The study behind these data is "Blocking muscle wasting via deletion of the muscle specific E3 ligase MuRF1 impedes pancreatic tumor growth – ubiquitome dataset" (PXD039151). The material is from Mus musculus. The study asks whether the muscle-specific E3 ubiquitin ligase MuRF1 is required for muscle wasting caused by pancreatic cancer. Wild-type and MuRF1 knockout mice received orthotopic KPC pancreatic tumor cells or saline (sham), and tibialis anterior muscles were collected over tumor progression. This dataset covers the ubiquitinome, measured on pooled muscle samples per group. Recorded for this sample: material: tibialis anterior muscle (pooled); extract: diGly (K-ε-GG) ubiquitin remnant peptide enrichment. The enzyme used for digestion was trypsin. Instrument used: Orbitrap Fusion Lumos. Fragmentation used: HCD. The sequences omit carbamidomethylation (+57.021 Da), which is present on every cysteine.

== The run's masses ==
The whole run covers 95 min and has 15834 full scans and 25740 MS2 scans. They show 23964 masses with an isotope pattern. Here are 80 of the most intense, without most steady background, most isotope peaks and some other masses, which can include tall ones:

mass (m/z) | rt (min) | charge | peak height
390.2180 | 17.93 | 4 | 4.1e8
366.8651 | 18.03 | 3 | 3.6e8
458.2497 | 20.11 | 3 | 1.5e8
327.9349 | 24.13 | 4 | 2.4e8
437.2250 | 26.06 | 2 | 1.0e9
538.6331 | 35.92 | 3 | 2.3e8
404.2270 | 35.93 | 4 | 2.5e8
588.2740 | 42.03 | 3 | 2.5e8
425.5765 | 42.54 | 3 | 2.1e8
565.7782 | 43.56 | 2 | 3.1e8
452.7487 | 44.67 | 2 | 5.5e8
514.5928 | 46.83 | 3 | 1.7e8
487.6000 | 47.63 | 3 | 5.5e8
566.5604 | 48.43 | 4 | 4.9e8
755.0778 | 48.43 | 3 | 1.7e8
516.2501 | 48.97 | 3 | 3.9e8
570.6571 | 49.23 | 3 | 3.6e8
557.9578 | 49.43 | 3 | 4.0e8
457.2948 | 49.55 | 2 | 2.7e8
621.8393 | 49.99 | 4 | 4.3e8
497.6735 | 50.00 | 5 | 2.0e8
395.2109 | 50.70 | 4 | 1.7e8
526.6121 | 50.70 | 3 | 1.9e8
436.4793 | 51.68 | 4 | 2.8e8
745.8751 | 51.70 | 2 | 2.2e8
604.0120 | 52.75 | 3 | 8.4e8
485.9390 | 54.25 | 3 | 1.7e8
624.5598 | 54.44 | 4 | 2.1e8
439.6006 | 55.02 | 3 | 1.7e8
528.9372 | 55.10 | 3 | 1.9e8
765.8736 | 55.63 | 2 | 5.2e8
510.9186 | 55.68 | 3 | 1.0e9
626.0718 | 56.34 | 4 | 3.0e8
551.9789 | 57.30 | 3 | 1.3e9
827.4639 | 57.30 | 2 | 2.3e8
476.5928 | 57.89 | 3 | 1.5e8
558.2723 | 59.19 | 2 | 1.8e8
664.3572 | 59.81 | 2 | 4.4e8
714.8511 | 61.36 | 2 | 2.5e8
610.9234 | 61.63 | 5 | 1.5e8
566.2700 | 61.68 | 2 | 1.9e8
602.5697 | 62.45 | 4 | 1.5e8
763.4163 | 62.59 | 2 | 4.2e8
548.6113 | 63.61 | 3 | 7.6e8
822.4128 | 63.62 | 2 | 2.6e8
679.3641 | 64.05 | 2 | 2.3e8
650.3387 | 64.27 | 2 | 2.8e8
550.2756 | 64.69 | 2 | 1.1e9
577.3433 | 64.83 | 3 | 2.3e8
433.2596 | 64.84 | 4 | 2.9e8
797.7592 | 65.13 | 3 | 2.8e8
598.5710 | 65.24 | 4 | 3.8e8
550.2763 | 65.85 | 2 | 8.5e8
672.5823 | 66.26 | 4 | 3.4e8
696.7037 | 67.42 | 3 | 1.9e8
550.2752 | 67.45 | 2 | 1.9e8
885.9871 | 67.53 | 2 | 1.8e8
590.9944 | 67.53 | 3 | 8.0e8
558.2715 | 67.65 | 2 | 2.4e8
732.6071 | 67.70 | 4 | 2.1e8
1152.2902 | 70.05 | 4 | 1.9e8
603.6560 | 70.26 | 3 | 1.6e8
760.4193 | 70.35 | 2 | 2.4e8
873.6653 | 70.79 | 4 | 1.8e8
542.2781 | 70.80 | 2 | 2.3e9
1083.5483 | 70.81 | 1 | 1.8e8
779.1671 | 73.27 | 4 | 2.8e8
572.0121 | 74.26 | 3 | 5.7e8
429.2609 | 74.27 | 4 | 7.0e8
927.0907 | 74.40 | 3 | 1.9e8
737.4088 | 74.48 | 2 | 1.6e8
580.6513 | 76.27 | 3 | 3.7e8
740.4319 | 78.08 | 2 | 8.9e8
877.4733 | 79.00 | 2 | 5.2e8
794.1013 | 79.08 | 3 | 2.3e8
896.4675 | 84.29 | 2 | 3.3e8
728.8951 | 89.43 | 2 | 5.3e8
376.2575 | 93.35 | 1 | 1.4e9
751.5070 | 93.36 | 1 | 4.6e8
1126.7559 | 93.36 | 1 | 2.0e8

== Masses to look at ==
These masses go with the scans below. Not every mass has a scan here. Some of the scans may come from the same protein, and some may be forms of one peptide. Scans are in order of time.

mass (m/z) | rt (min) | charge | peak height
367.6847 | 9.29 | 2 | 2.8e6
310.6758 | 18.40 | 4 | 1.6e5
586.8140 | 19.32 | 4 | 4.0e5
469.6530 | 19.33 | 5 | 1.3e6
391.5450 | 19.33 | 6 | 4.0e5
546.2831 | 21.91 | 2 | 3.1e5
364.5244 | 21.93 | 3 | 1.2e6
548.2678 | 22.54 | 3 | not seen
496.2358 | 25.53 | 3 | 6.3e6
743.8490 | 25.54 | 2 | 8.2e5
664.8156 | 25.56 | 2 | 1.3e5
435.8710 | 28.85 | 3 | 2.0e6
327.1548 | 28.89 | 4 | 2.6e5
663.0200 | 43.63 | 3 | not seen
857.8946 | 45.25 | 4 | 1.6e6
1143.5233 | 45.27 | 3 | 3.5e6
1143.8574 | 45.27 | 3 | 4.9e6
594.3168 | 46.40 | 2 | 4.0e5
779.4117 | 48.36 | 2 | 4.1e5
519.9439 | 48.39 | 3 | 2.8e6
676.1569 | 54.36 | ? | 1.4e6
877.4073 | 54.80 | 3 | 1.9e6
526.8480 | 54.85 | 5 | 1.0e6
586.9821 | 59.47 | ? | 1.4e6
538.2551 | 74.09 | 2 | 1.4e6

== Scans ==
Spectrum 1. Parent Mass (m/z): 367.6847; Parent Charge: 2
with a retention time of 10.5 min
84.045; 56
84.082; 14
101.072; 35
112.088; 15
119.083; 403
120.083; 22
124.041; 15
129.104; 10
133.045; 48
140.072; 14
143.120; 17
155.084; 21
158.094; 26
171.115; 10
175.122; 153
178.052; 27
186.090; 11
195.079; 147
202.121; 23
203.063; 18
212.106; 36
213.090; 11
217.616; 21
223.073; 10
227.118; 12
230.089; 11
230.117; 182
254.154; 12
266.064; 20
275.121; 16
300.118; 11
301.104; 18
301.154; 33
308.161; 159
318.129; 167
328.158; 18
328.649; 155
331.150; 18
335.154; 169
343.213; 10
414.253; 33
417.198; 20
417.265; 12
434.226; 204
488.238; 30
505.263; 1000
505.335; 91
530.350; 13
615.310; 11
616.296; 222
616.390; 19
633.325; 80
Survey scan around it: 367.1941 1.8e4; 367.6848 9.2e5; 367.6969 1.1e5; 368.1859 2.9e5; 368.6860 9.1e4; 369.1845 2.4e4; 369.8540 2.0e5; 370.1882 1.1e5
Interpretation: AASAVCR, high
Source protein: Cytochrome b-c1 complex subunit 1, mitochondrial (Uqcrc1, Q9CZ13)
Interpreted peaks: {"112.09": "R-17 immonium", "133.05": "C(cam) immonium", "143.12": "int AV-28", "158.09": "y1-17", "171.12": "int AV", "175.12": "y1", "202.12": "a3", "212.11": "b3-18", "230.12": "b3", "301.15": "b4", "318.13": "y2-17", "331.15": "int AVC", "335.15": "y2", "417.20": "y3-17", "434.23": "y3", "488.24": "y4-17", "505.26": "y4"}

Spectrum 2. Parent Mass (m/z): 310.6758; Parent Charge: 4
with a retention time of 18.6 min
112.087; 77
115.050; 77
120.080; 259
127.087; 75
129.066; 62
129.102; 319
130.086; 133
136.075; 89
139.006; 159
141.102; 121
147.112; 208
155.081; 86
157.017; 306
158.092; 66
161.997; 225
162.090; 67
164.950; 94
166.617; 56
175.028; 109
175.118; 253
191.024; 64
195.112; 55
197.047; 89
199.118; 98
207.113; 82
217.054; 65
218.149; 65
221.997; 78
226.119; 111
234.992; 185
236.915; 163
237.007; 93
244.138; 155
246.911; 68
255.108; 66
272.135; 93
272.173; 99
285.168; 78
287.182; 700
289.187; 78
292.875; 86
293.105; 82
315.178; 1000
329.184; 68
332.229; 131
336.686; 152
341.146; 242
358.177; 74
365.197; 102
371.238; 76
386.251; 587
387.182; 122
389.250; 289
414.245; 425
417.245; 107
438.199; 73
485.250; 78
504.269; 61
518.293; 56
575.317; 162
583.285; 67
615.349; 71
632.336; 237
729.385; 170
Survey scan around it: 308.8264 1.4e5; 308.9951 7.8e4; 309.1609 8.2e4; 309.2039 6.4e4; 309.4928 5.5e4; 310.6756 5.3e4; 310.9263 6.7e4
Interpretation: RSAVPPGADK[+114.0429]K, high
Source protein: Small ribosomal subunit protein eS10 (Rps10, P63325)
Interpreted peaks: {"112.09": "R-17 immonium", "129.10": "y1-18", "130.09": "y1-17", "147.11": "y1", "158.09": "b3(2+)", "226.12": "int PGA", "244.14": "b2", "287.18": "a3", "315.18": "b3", "341.15": "int PGAD", "365.20": "y6(2+)", "371.24": "y2-18", "386.25": "a4", "389.25": "y2", "414.25": "b4", "438.20": "int PPGAD", "575.32": "y4", "583.29": "int PGADK[+114.0429]", "632.34": "y5", "729.39": "y6"}

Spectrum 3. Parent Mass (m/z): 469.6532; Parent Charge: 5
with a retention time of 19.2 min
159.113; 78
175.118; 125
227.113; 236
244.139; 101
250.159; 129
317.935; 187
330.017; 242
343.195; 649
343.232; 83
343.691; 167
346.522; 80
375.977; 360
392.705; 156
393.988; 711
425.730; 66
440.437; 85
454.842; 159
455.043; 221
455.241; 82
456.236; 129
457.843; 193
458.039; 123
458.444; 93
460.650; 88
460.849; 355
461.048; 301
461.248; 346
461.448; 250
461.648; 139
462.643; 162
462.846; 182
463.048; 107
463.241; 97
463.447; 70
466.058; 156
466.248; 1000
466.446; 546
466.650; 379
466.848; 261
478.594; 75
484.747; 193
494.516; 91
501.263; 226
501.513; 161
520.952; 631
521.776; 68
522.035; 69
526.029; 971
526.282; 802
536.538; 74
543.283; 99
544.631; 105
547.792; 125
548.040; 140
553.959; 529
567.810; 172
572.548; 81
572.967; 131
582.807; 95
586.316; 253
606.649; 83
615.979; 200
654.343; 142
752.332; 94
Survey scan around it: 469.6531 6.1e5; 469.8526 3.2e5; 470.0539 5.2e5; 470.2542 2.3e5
Interpretation: SRPETGRPRPK[+114.0429]GPEGERPAR, high
Source protein: Small ribosomal subunit protein eS10 (Rps10, P63325)
Interpreted peaks: {"175.12": "y1", "227.11": "b2-17", "244.14": "b2", "250.16": "y4(2+)", "346.52": "b9(3+)", "392.71": "b7(2+)", "456.24": "y8(2+)", "466.25": "precursor-17(5+)", "466.45": "precursor-17(5+) 13C", "466.65": "precursor-17(5+) 13C2", "466.85": "precursor-17(5+) 13C3", "478.59": "b12(3+)", "484.75": "y9(2+)", "520.95": "y13(3+)", "553.96": "b14(3+)", "567.81": "b10(2+)", "572.97": "b15(3+)", "615.98": "b16(3+)", "654.34": "y11(2+)"}

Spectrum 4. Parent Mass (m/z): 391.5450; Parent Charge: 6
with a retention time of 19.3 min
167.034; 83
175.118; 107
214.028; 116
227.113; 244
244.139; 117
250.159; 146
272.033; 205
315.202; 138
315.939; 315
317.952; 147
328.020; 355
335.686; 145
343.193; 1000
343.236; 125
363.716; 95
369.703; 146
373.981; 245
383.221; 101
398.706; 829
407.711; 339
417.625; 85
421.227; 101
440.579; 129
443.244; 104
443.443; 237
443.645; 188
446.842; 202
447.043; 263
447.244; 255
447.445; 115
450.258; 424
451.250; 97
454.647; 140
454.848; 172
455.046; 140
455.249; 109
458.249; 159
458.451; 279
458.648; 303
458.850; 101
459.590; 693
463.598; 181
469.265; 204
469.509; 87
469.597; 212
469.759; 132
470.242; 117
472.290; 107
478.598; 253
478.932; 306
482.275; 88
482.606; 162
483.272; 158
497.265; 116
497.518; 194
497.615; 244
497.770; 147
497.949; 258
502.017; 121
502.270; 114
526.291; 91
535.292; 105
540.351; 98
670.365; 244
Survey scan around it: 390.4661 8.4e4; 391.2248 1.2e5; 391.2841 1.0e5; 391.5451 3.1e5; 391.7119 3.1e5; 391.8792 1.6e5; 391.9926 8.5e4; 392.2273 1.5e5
The same neutral mass as scan 3, at another charge and at about the same time. Recurring here: scan 3's b2, b12(3+), y1 and y4(2+).
Interpretation: SRPETGRPRPK[+114.0429]GPEGERPAR, fairly high
Source protein: Small ribosomal subunit protein eS10 (Rps10, P63325)
Interpreted peaks: {"175.12": "y1", "227.11": "b2-17", "244.14": "b2", "250.16": "y4(2+)", "343.19": "y6(2+)", "398.71": "y7-18(2+)", "407.71": "y7(2+)", "459.59": "b11(3+)", "470.24": "b4", "478.60": "b12(3+)", "478.93": "b12(3+) 13C", "482.28": "y4-17"}

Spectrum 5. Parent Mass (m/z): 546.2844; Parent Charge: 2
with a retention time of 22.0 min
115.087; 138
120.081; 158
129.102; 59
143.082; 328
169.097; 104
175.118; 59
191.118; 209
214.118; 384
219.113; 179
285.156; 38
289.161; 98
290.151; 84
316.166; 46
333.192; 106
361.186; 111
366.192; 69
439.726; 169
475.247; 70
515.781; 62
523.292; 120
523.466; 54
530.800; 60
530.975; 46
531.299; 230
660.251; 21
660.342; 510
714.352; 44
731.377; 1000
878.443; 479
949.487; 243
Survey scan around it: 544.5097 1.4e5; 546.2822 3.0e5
Interpretation: AAAFAEK[+114.0429]NR, high
Source protein: Myomesin 2 (Myom2, Q14BI5)
Interpreted peaks: {"115.09": "a2", "120.08": "F immonium", "143.08": "b2", "175.12": "y1", "191.12": "int AF-28", "214.12": "b3", "219.11": "int AF", "289.16": "y2", "290.15": "int AAF", "333.19": "a4", "361.19": "b4", "366.19": "y5(2+)", "439.73": "y6(2+)", "475.25": "y7(2+)", "531.30": "y3", "660.34": "y4", "714.35": "y5-17", "731.38": "y5", "878.44": "y6", "949.49": "y7"}

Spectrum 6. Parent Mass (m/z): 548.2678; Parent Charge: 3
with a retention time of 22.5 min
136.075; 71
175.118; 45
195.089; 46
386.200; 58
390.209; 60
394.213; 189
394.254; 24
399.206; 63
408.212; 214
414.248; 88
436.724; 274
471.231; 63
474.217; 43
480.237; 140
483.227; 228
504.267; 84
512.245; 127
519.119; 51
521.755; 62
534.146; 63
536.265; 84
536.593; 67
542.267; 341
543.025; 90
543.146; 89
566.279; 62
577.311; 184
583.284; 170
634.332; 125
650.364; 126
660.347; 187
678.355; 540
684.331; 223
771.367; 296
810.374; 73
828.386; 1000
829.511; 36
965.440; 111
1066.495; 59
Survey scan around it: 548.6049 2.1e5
Interpretation: RSAVYTHGSTAYSSR, high
Source protein: Myomesin-1 (Myom1, Q62234)
Interpreted peaks: {"136.08": "Y immonium", "175.12": "y1", "195.09": "int HG", "399.21": "b7-18(2+)", "408.21": "b7(2+)", "414.25": "b4", "436.72": "b8(2+)", "471.23": "b9-18(2+)", "474.22": "y9-18(2+)", "480.24": "b9(2+)", "483.23": "y9(2+)", "512.25": "y4", "521.76": "b10-18(2+)", "542.27": "precursor-18(3+)", "566.28": "b11(2+)", "577.31": "b5", "583.28": "y5", "650.36": "a6", "660.35": "b6-18", "678.36": "b6", "684.33": "y6", "771.37": "y7", "810.37": "y8-18", "828.39": "y8", "965.44": "y9", "1066.50": "y10"}

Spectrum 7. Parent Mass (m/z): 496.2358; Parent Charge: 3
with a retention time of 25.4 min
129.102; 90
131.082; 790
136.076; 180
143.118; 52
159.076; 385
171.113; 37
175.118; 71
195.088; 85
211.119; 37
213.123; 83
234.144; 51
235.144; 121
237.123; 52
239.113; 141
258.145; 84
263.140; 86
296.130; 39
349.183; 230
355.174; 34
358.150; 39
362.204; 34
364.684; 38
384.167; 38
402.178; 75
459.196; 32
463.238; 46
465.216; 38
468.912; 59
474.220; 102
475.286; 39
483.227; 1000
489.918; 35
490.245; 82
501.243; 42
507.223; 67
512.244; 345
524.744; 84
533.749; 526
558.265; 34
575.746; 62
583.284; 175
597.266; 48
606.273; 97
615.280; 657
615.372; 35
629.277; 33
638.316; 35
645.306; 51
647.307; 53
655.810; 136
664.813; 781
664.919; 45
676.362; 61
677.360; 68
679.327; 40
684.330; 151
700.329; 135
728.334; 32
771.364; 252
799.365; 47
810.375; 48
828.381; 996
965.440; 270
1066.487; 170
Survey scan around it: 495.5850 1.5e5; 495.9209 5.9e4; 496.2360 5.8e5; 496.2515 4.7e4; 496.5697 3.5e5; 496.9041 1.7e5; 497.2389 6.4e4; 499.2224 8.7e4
Compared with scan 6, the neutral mass is about 156.10 Da lighter. Recurring here: scan 6's y4, y5, y6, y7, y8, y9, y9(2+) and y10. Shifted by that mass: that scan's b4 to 258.15 (b3 here).
Interpretation: SAVYTHGSTAYSSR, high
Source protein: Myomesin-1 (Myom1, Q62234)
Interpreted peaks: {"131.08": "a2", "136.08": "Y immonium", "143.12": "int AV-28", "159.08": "b2", "171.11": "int AV", "175.12": "y1", "195.09": "int HG", "211.12": "int TH-28", "235.14": "int VY-28", "239.11": "int TH", "258.15": "b3", "263.14": "int VY", "349.18": "y3", "384.17": "int YTH-18", "402.18": "int YTH", "459.20": "int YTHG", "474.22": "y9-18(2+)", "483.23": "y9(2+)", "501.24": "int VYTH", "512.24": "y4", "524.74": "y10-18(2+)", "533.75": "y10(2+)", "583.28": "y5", "606.27": "y11-18(2+)", "615.28": "y11(2+)", "655.81": "y12-18(2+)", "664.81": "y12(2+)", "684.33": "y6", "700.33": "y13(2+)", "771.36": "y7", "810.38": "y8-18", "828.38": "y8", "965.44": "y9", "1066.49": "y10"}

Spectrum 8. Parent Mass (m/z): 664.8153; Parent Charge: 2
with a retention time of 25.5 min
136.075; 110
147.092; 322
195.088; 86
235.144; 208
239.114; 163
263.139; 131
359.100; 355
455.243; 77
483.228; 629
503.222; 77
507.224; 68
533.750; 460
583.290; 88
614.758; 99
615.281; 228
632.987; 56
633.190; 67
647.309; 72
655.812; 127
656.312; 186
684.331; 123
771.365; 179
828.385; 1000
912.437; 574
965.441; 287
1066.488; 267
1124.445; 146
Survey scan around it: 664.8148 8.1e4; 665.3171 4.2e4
Against scan 7, this peptide measures about 158.07 Da lighter. The two peak together, so the shorter may have broken off the longer in the ion source. Recurring here: that scan's y6, y7, y8, y9, y9(2+), y10, y10(2+) and y11(2+).
Interpretation: VYTHGSTAYSSR, high
Source protein: Myomesin-1 (Myom1, Q62234)
Interpreted peaks: {"136.08": "Y immonium", "195.09": "int HG", "235.14": "a2", "239.11": "int TH", "263.14": "b2", "483.23": "y9(2+)", "533.75": "y10(2+)", "583.29": "y5", "615.28": "y11(2+)", "655.81": "precursor-18(2+)", "656.31": "precursor-18(2+) 13C", "684.33": "y6", "771.37": "y7", "828.39": "y8", "965.44": "y9", "1066.49": "y10"}

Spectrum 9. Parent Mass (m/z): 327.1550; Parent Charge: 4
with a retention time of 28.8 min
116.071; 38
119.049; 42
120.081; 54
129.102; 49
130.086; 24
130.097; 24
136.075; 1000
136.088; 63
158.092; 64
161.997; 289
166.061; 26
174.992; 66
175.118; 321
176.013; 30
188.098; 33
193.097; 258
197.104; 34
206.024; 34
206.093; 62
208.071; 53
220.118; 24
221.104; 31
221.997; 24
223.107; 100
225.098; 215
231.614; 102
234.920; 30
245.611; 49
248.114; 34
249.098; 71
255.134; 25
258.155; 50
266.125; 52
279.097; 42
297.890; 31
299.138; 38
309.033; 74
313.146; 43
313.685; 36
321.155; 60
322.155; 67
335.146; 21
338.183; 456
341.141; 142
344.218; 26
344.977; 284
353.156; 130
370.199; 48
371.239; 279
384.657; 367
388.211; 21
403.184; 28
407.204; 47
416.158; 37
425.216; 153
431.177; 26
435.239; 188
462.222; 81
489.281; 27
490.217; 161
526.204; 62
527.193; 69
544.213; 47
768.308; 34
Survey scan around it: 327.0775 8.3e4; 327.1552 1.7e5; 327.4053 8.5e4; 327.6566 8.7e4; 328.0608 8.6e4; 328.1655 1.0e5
Interpretation: SHQHYDLSYR, high
Source protein: Myomesin-1 (Myom1, Q62234)
Interpreted peaks: {"136.08": "Y immonium", "158.09": "y1-17", "175.12": "y1", "197.10": "a2", "225.10": "b2", "245.61": "b4(2+)", "266.13": "int HQ", "279.10": "int YD", "321.16": "y2-17", "335.15": "b3-18", "338.18": "y2", "353.16": "b3", "384.66": "b6(2+)", "403.18": "int HQH", "407.20": "y3-18", "416.16": "int HYD", "425.22": "y3", "462.22": "a4", "490.22": "b4", "544.21": "int QHYD", "768.31": "b6"}

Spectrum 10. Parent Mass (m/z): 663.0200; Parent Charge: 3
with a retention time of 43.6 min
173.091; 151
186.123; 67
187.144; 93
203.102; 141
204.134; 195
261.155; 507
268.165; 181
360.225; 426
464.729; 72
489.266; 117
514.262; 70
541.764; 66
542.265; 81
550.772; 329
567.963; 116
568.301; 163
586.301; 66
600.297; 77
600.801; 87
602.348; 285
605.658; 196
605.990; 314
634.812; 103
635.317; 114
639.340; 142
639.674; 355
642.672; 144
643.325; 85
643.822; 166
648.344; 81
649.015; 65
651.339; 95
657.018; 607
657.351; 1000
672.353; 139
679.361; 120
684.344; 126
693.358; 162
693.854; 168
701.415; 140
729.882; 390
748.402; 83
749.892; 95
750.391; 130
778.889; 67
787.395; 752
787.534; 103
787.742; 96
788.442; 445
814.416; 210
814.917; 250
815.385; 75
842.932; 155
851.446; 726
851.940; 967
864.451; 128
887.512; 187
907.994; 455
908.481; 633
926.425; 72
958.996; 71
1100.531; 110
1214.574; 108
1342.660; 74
Interpretation: ATLKDDRGQDVSVLEVGGK, high
Source protein: Myomesin 2 (Myom2, Q14BI5)
Interpreted peaks: {"173.09": "b2", "186.12": "y2-18", "204.13": "y2", "261.16": "y3", "268.17": "b3-18", "360.23": "y4", "489.27": "y5", "541.76": "b10-18(2+)", "542.27": "b10-17(2+)", "550.77": "b10(2+)", "567.96": "y16(3+)", "568.30": "y16(3+) 13C", "600.30": "b11(2+)", "600.80": "b11(2+) 13C", "602.35": "y6", "605.66": "y17(3+)", "605.99": "y17(3+) 13C", "634.81": "b12-18(2+)", "635.32": "b12-17(2+)", "639.34": "y18(3+)", "643.82": "b12(2+)", "657.02": "precursor-18(3+)", "657.35": "precursor-17(3+)", "684.34": "b13-18(2+)", "693.36": "b13(2+)", "693.85": "b13(2+) 13C", "701.42": "y7", "729.88": "y14(2+)", "749.89": "b14(2+)", "750.39": "b14(2+) 13C", "778.89": "y15-17(2+)", "787.40": "y15(2+)", "788.44": "y8", "814.42": "b15(2+)", "814.92": "b15(2+) 13C", "842.93": "y16-17(2+)", "851.45": "y16(2+)", "887.51": "y9", "907.99": "y17(2+)", "1100.53": "b10"}

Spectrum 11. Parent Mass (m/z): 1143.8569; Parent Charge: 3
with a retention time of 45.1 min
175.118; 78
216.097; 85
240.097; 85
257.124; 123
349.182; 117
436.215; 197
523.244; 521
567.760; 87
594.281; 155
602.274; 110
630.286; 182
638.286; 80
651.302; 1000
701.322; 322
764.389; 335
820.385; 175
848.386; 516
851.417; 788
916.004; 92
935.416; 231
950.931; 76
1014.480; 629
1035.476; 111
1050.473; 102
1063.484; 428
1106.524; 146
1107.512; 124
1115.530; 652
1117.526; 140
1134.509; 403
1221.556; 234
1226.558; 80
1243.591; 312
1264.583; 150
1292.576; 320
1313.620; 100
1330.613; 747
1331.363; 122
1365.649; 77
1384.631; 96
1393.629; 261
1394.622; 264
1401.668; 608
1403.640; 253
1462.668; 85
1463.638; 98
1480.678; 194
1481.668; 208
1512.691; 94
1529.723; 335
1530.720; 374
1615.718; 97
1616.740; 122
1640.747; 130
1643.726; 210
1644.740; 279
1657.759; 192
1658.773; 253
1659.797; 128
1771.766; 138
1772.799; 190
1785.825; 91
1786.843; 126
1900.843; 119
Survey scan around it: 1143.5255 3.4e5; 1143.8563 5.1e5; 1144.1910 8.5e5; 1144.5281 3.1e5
Interpretation: RQESEAFSQASATSYQQQASQTYSLGASSSSR via the M+1 peak, medium; or RQESEAFSQASATSYQQ[+0.9840]QASQTYSLGASSSSR, very low
Source protein: Myomesin-1 (Myom1, Q62234)
Interpreted peaks (top candidate): {"175.12": "y1", "216.10": "int SQ", "257.12": "int QQ", "349.18": "y3", "436.22": "y4", "523.24": "y5", "567.76": "b10(2+)", "594.28": "y6", "602.27": "b11-18(2+)", "630.29": "b5", "638.29": "b12-17(2+)", "651.30": "y7", "701.32": "b6", "764.39": "y8", "820.39": "y16-18(2+)", "848.39": "b7", "851.42": "y9", "935.42": "b8", "1014.48": "y10", "1035.48": "a9", "1063.48": "b9", "1106.52": "a10", "1115.53": "y11", "1134.51": "b10", "1221.56": "b11", "1226.56": "y12-17", "1243.59": "y12", "1264.58": "a12", "1292.58": "b12", "1330.61": "y13", "1384.63": "y14-17", "1393.63": "b13", "1394.62": "b13 13C", "1401.67": "y14", "1462.67": "b14-18", "1463.64": "b14-17", "1480.68": "b14", "1512.69": "y15-17", "1529.72": "y15", "1530.72": "y15 13C", "1615.72": "a15", "1640.75": "y16-17", "1643.73": "b15", "1644.74": "b15 13C", "1657.76": "y16", "1658.77": "y16 13C", "1771.77": "b16", "1785.83": "y17", "1786.84": "y17 13C"}

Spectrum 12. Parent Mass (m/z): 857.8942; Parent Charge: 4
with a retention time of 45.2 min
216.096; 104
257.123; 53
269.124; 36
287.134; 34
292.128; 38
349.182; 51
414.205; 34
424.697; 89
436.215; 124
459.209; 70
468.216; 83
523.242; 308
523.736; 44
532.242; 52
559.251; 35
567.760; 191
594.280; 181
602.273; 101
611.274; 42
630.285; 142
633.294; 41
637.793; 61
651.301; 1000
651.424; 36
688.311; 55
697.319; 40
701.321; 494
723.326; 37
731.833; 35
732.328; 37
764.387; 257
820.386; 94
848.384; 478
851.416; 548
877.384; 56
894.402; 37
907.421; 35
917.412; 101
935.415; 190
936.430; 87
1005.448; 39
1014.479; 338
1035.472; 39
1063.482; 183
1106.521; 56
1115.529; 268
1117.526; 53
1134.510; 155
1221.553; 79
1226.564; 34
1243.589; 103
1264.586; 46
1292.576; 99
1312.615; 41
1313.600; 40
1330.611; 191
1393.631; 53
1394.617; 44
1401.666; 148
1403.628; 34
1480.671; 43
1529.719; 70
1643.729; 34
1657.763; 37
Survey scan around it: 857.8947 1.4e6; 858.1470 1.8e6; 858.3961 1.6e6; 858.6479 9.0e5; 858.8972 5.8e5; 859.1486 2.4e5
Interpretation: RQESEAFSQASATSYQQQASQTYSLGASSSSR, high
Source protein: Myomesin-1 (Myom1, Q62234)
Interpreted peaks: {"216.10": "int SQ", "257.12": "int QQ", "269.12": "int SQA-18", "287.13": "int SQA", "292.13": "int YQ", "349.18": "y3", "414.21": "b3", "424.70": "b7(2+)", "436.22": "y4", "459.21": "b8-18(2+)", "468.22": "b8(2+)", "523.24": "y5", "523.74": "b9-17(2+)", "532.24": "b9(2+)", "559.25": "b10-17(2+)", "567.76": "b10(2+)", "594.28": "y6", "602.27": "b11-18(2+)", "611.27": "b11(2+)", "630.29": "b5", "633.29": "y7-18", "637.79": "b12-18(2+)", "651.30": "y7", "688.31": "b13-18(2+)", "697.32": "b13(2+)", "701.32": "b6", "731.83": "b14-18(2+)", "732.33": "b14-17(2+)", "764.39": "y8", "820.39": "y16-18(2+)", "848.38": "b7", "851.42": "y9", "877.38": "b16-18(2+)", "907.42": "a8", "917.41": "b8-18", "935.42": "b8", "1005.45": "b18-18(2+)", "1014.48": "y10", "1063.48": "b9", "1106.52": "a10", "1115.53": "y11", "1134.51": "b10", "1221.55": "b11", "1226.56": "y12-17", "1243.59": "y12", "1264.59": "a12", "1292.58": "b12", "1312.62": "y13-18", "1313.60": "y13-17", "1330.61": "y13", "1393.63": "b13", "1401.67": "y14", "1480.67": "b14", "1529.72": "y15", "1643.73": "b15", "1657.76": "y16"}

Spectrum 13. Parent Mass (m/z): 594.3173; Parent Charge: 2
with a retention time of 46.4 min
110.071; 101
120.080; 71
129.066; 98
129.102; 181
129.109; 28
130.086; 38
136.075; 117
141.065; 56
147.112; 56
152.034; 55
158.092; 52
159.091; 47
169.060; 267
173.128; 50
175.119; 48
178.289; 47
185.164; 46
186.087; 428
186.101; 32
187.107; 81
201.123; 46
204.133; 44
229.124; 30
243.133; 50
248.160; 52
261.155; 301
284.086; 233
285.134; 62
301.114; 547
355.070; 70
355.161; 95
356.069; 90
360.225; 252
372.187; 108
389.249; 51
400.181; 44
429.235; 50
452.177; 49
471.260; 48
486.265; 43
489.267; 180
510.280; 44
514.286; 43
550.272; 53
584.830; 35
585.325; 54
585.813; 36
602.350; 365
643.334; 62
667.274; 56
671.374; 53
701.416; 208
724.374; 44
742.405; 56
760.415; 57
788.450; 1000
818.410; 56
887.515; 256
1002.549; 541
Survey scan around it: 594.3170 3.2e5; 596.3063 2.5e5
Compared with scan 10, the neutral mass is about 799.42 Da lighter. The peaks in common include that scan's y2, y3, y4, y5, y6, y7, y8 and y9. Moved by the same mass: scan 10's b10 to 301.11 (b3 here).
Interpretation: GQDVSVLEVGGK, high
Source protein: Myomesin 2 (Myom2, Q14BI5)
Interpreted peaks: {"129.10": "y1-18", "130.09": "y1-17", "147.11": "y1", "158.09": "a2", "169.06": "b2-17", "186.09": "b2", "187.11": "y2-17", "204.13": "y2", "243.13": "int LE", "261.16": "y3", "284.09": "b3-17", "301.11": "b3", "360.23": "y4", "372.19": "a4", "400.18": "b4", "429.24": "int SVLE", "471.26": "y5-18", "489.27": "y5", "585.33": "y6-17", "602.35": "y6", "701.42": "y7", "788.45": "y8", "887.52": "y9", "1002.55": "y10"}

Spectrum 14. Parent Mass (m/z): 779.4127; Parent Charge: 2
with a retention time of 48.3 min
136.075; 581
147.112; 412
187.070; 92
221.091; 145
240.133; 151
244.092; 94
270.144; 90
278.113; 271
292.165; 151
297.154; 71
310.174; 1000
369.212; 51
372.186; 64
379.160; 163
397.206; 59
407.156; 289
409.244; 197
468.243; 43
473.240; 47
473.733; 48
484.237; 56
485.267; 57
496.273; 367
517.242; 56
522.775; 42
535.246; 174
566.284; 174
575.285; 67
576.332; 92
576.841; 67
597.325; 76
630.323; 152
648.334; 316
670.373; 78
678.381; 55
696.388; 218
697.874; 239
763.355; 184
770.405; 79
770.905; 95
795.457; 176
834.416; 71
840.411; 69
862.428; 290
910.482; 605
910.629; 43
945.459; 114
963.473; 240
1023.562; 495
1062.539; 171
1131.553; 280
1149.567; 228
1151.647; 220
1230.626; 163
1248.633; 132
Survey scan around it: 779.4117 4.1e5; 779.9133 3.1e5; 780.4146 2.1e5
Interpretation: YGGEKIDVTVSVYK, high
Source protein: Myomesin 2 (Myom2, Q14BI5)
Interpreted peaks: {"136.08": "Y immonium", "147.11": "y1", "187.07": "int GE", "221.09": "b2", "244.09": "int GGE", "278.11": "b3", "292.17": "y2-18", "310.17": "y2", "372.19": "int GGEK", "379.16": "a4", "407.16": "b4", "409.24": "y3", "473.24": "b9-18(2+)", "473.73": "b9-17(2+)", "496.27": "y4", "517.24": "b5-18", "522.78": "b10-18(2+)", "535.25": "b5", "566.28": "b11-18(2+)", "575.29": "b11(2+)", "576.33": "y10(2+)", "630.32": "b6-18", "648.33": "b6", "678.38": "y6-18", "696.39": "y6", "697.87": "y13(2+)", "763.36": "b7", "770.41": "precursor-18(2+)", "770.91": "precursor-17(2+)", "795.46": "y7", "862.43": "b8", "910.48": "y8", "945.46": "b9-18", "963.47": "b9", "1023.56": "y9", "1062.54": "b10", "1131.55": "b11-18", "1149.57": "b11", "1151.65": "y10", "1230.63": "b12-18", "1248.63": "b12"}

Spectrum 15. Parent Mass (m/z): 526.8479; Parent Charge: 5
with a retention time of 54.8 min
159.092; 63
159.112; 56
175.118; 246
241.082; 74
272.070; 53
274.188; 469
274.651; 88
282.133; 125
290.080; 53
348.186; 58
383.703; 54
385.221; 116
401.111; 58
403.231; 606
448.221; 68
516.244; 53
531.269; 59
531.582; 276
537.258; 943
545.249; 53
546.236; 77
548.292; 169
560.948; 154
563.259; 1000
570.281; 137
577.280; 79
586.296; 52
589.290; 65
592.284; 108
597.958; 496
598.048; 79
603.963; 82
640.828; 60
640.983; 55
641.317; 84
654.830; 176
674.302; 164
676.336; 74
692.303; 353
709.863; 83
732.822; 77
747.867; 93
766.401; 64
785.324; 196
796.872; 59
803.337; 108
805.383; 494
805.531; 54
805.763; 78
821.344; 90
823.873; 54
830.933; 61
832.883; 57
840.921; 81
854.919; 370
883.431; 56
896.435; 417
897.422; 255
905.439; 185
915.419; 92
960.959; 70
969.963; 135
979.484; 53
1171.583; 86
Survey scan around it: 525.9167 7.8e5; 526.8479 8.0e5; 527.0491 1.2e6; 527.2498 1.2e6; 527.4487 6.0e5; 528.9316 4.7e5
Interpretation: KQGPHFAEYLHWDVTEECEVR, high
Source protein: Myomesin 2 (Myom2, Q14BI5)
Interpreted peaks: {"159.09": "W immonium", "175.12": "y1", "272.07": "int EC-18", "274.19": "y2", "274.65": "b5(2+)", "282.13": "y4(2+)", "290.08": "int EC", "348.19": "b6(2+)", "383.70": "b7(2+)", "385.22": "y3-18", "403.23": "y3", "448.22": "b8(2+)", "531.27": "b5-17", "537.26": "b13(3+)", "545.25": "y4-18", "546.24": "y4-17", "548.29": "b5", "563.26": "y4", "570.28": "b14(3+)", "586.30": "b10(2+)", "603.96": "b15(3+)", "654.83": "b11(2+)", "674.30": "y5-18", "692.30": "y5", "747.87": "b12(2+)", "766.40": "b7", "796.87": "b13-17(2+)", "803.34": "y6-18", "805.38": "b13(2+)", "821.34": "y6", "854.92": "b14(2+)", "896.44": "b15-18(2+)", "905.44": "b15(2+)", "960.96": "b16-18(2+)", "969.96": "b16(2+)", "1171.58": "b10"}

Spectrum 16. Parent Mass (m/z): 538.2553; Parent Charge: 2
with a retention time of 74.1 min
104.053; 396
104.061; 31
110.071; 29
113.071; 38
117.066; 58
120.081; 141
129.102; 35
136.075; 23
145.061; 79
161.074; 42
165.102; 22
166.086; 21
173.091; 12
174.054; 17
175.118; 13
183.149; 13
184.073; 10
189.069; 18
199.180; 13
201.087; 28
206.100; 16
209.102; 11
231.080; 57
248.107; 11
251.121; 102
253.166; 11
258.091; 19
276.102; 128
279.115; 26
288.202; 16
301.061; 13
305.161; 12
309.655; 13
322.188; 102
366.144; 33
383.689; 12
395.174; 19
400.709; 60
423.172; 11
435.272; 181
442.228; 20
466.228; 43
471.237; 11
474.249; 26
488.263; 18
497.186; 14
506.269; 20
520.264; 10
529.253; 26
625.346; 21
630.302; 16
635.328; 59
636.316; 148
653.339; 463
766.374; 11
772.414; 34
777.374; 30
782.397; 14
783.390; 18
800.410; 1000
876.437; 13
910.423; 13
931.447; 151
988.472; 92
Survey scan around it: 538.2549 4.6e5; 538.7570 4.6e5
Interpretation: SGMFW[+31.9898]LRF, fairly high
Source protein: Cytochrome b-c1 complex subunit 1, mitochondrial (Uqcrc1, Q9CZ13)
Interpreted peaks: {"104.05": "M immonium", "117.07": "a2", "120.08": "F immonium", "145.06": "b2", "161.07": "int GM-28", "166.09": "y1", "189.07": "int GM", "248.11": "a3", "251.12": "int MF-28", "258.09": "b3-18", "276.10": "b3", "279.12": "int MF", "305.16": "y2-17", "322.19": "y2", "366.14": "int FW[+31.9898]", "395.17": "a4", "400.71": "y5(2+)", "423.17": "b4", "435.27": "y3", "466.23": "y6(2+)", "488.26": "int W[+31.9898]LR", "497.19": "int MFW[+31.9898]", "529.25": "precursor-18(2+)", "635.33": "y4-18", "636.32": "y4-17", "653.34": "y4", "783.39": "y5-17", "800.41": "y5", "910.42": "b7", "931.45": "y6", "988.47": "y7"}

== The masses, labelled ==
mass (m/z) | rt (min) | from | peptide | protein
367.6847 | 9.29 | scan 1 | AASAVCR | Uqcrc1
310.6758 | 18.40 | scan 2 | RSAVPPGADK[+114.0429]K | Rps10
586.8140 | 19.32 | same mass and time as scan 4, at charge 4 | SRPETGRPRPK[+114.0429]GPEGERPAR | Rps10
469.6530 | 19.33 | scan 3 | SRPETGRPRPK[+114.0429]GPEGERPAR | Rps10
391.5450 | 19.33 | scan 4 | SRPETGRPRPK[+114.0429]GPEGERPAR | Rps10
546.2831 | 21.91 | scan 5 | AAAFAEK[+114.0429]NR | Myom2
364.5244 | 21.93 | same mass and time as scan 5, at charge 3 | AAAFAEK[+114.0429]NR | Myom2
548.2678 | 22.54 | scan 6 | RSAVYTHGSTAYSSR | Myom1
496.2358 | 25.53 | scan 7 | SAVYTHGSTAYSSR | Myom1
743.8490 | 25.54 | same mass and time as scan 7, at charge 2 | SAVYTHGSTAYSSR | Myom1
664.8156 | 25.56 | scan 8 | VYTHGSTAYSSR | Myom1
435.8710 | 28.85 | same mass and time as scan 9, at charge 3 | SHQHYDLSYR | Myom1
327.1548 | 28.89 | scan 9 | SHQHYDLSYR | Myom1
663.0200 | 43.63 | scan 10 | ATLKDDRGQDVSVLEVGGK | Myom2
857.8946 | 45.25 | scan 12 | RQESEAFSQASATSYQQQASQTYSLGASSSSR | Myom1
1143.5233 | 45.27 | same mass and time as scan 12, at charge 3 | RQESEAFSQASATSYQQQASQTYSLGASSSSR | Myom1
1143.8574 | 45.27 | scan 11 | RQESEAFSQASATSYQQQASQTYSLGASSSSR via the M+1 peak (modification uncertain) | Myom1
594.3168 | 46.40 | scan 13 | GQDVSVLEVGGK | Myom2
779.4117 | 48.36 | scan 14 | YGGEKIDVTVSVYK | Myom2
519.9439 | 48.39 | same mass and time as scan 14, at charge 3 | YGGEKIDVTVSVYK | Myom2
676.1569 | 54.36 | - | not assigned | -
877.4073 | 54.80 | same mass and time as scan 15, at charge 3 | KQGPHFAEYLHWDVTEECEVR | Myom2
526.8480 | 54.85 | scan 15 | KQGPHFAEYLHWDVTEECEVR | Myom2
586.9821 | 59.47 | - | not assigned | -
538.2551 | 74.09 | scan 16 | SGMFW[+31.9898]LRF | Uqcrc1

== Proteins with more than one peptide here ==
- Scans 1 and 16: 2 peptides of Cytochrome b-c1 complex subunit 1, mitochondrial (Uqcrc1, Q9CZ13). These scans cover residues 2-8 and 473-480 of its 480 residues.
- Scans 2, 3 and 4: 2 peptides of Small ribosomal subunit protein eS10 (Rps10, P63325). These scans cover residues 97-116 and 129-139 of its 165 residues.
- Scans 5, 10, 13, 14 and 15: 5 peptides of Myomesin 2 (Myom2, Q14BI5). These scans cover residues 1127-1147, 1200-1218, 1335-1343 and 1424-1437 of its 1463 residues.
- Scans 6, 7, 8, 9, 11 and 12: 5 peptides of Myomesin-1 (Myom1, Q62234). These scans cover residues 9-18, 35-49 and 55-86 of its 1667 residues.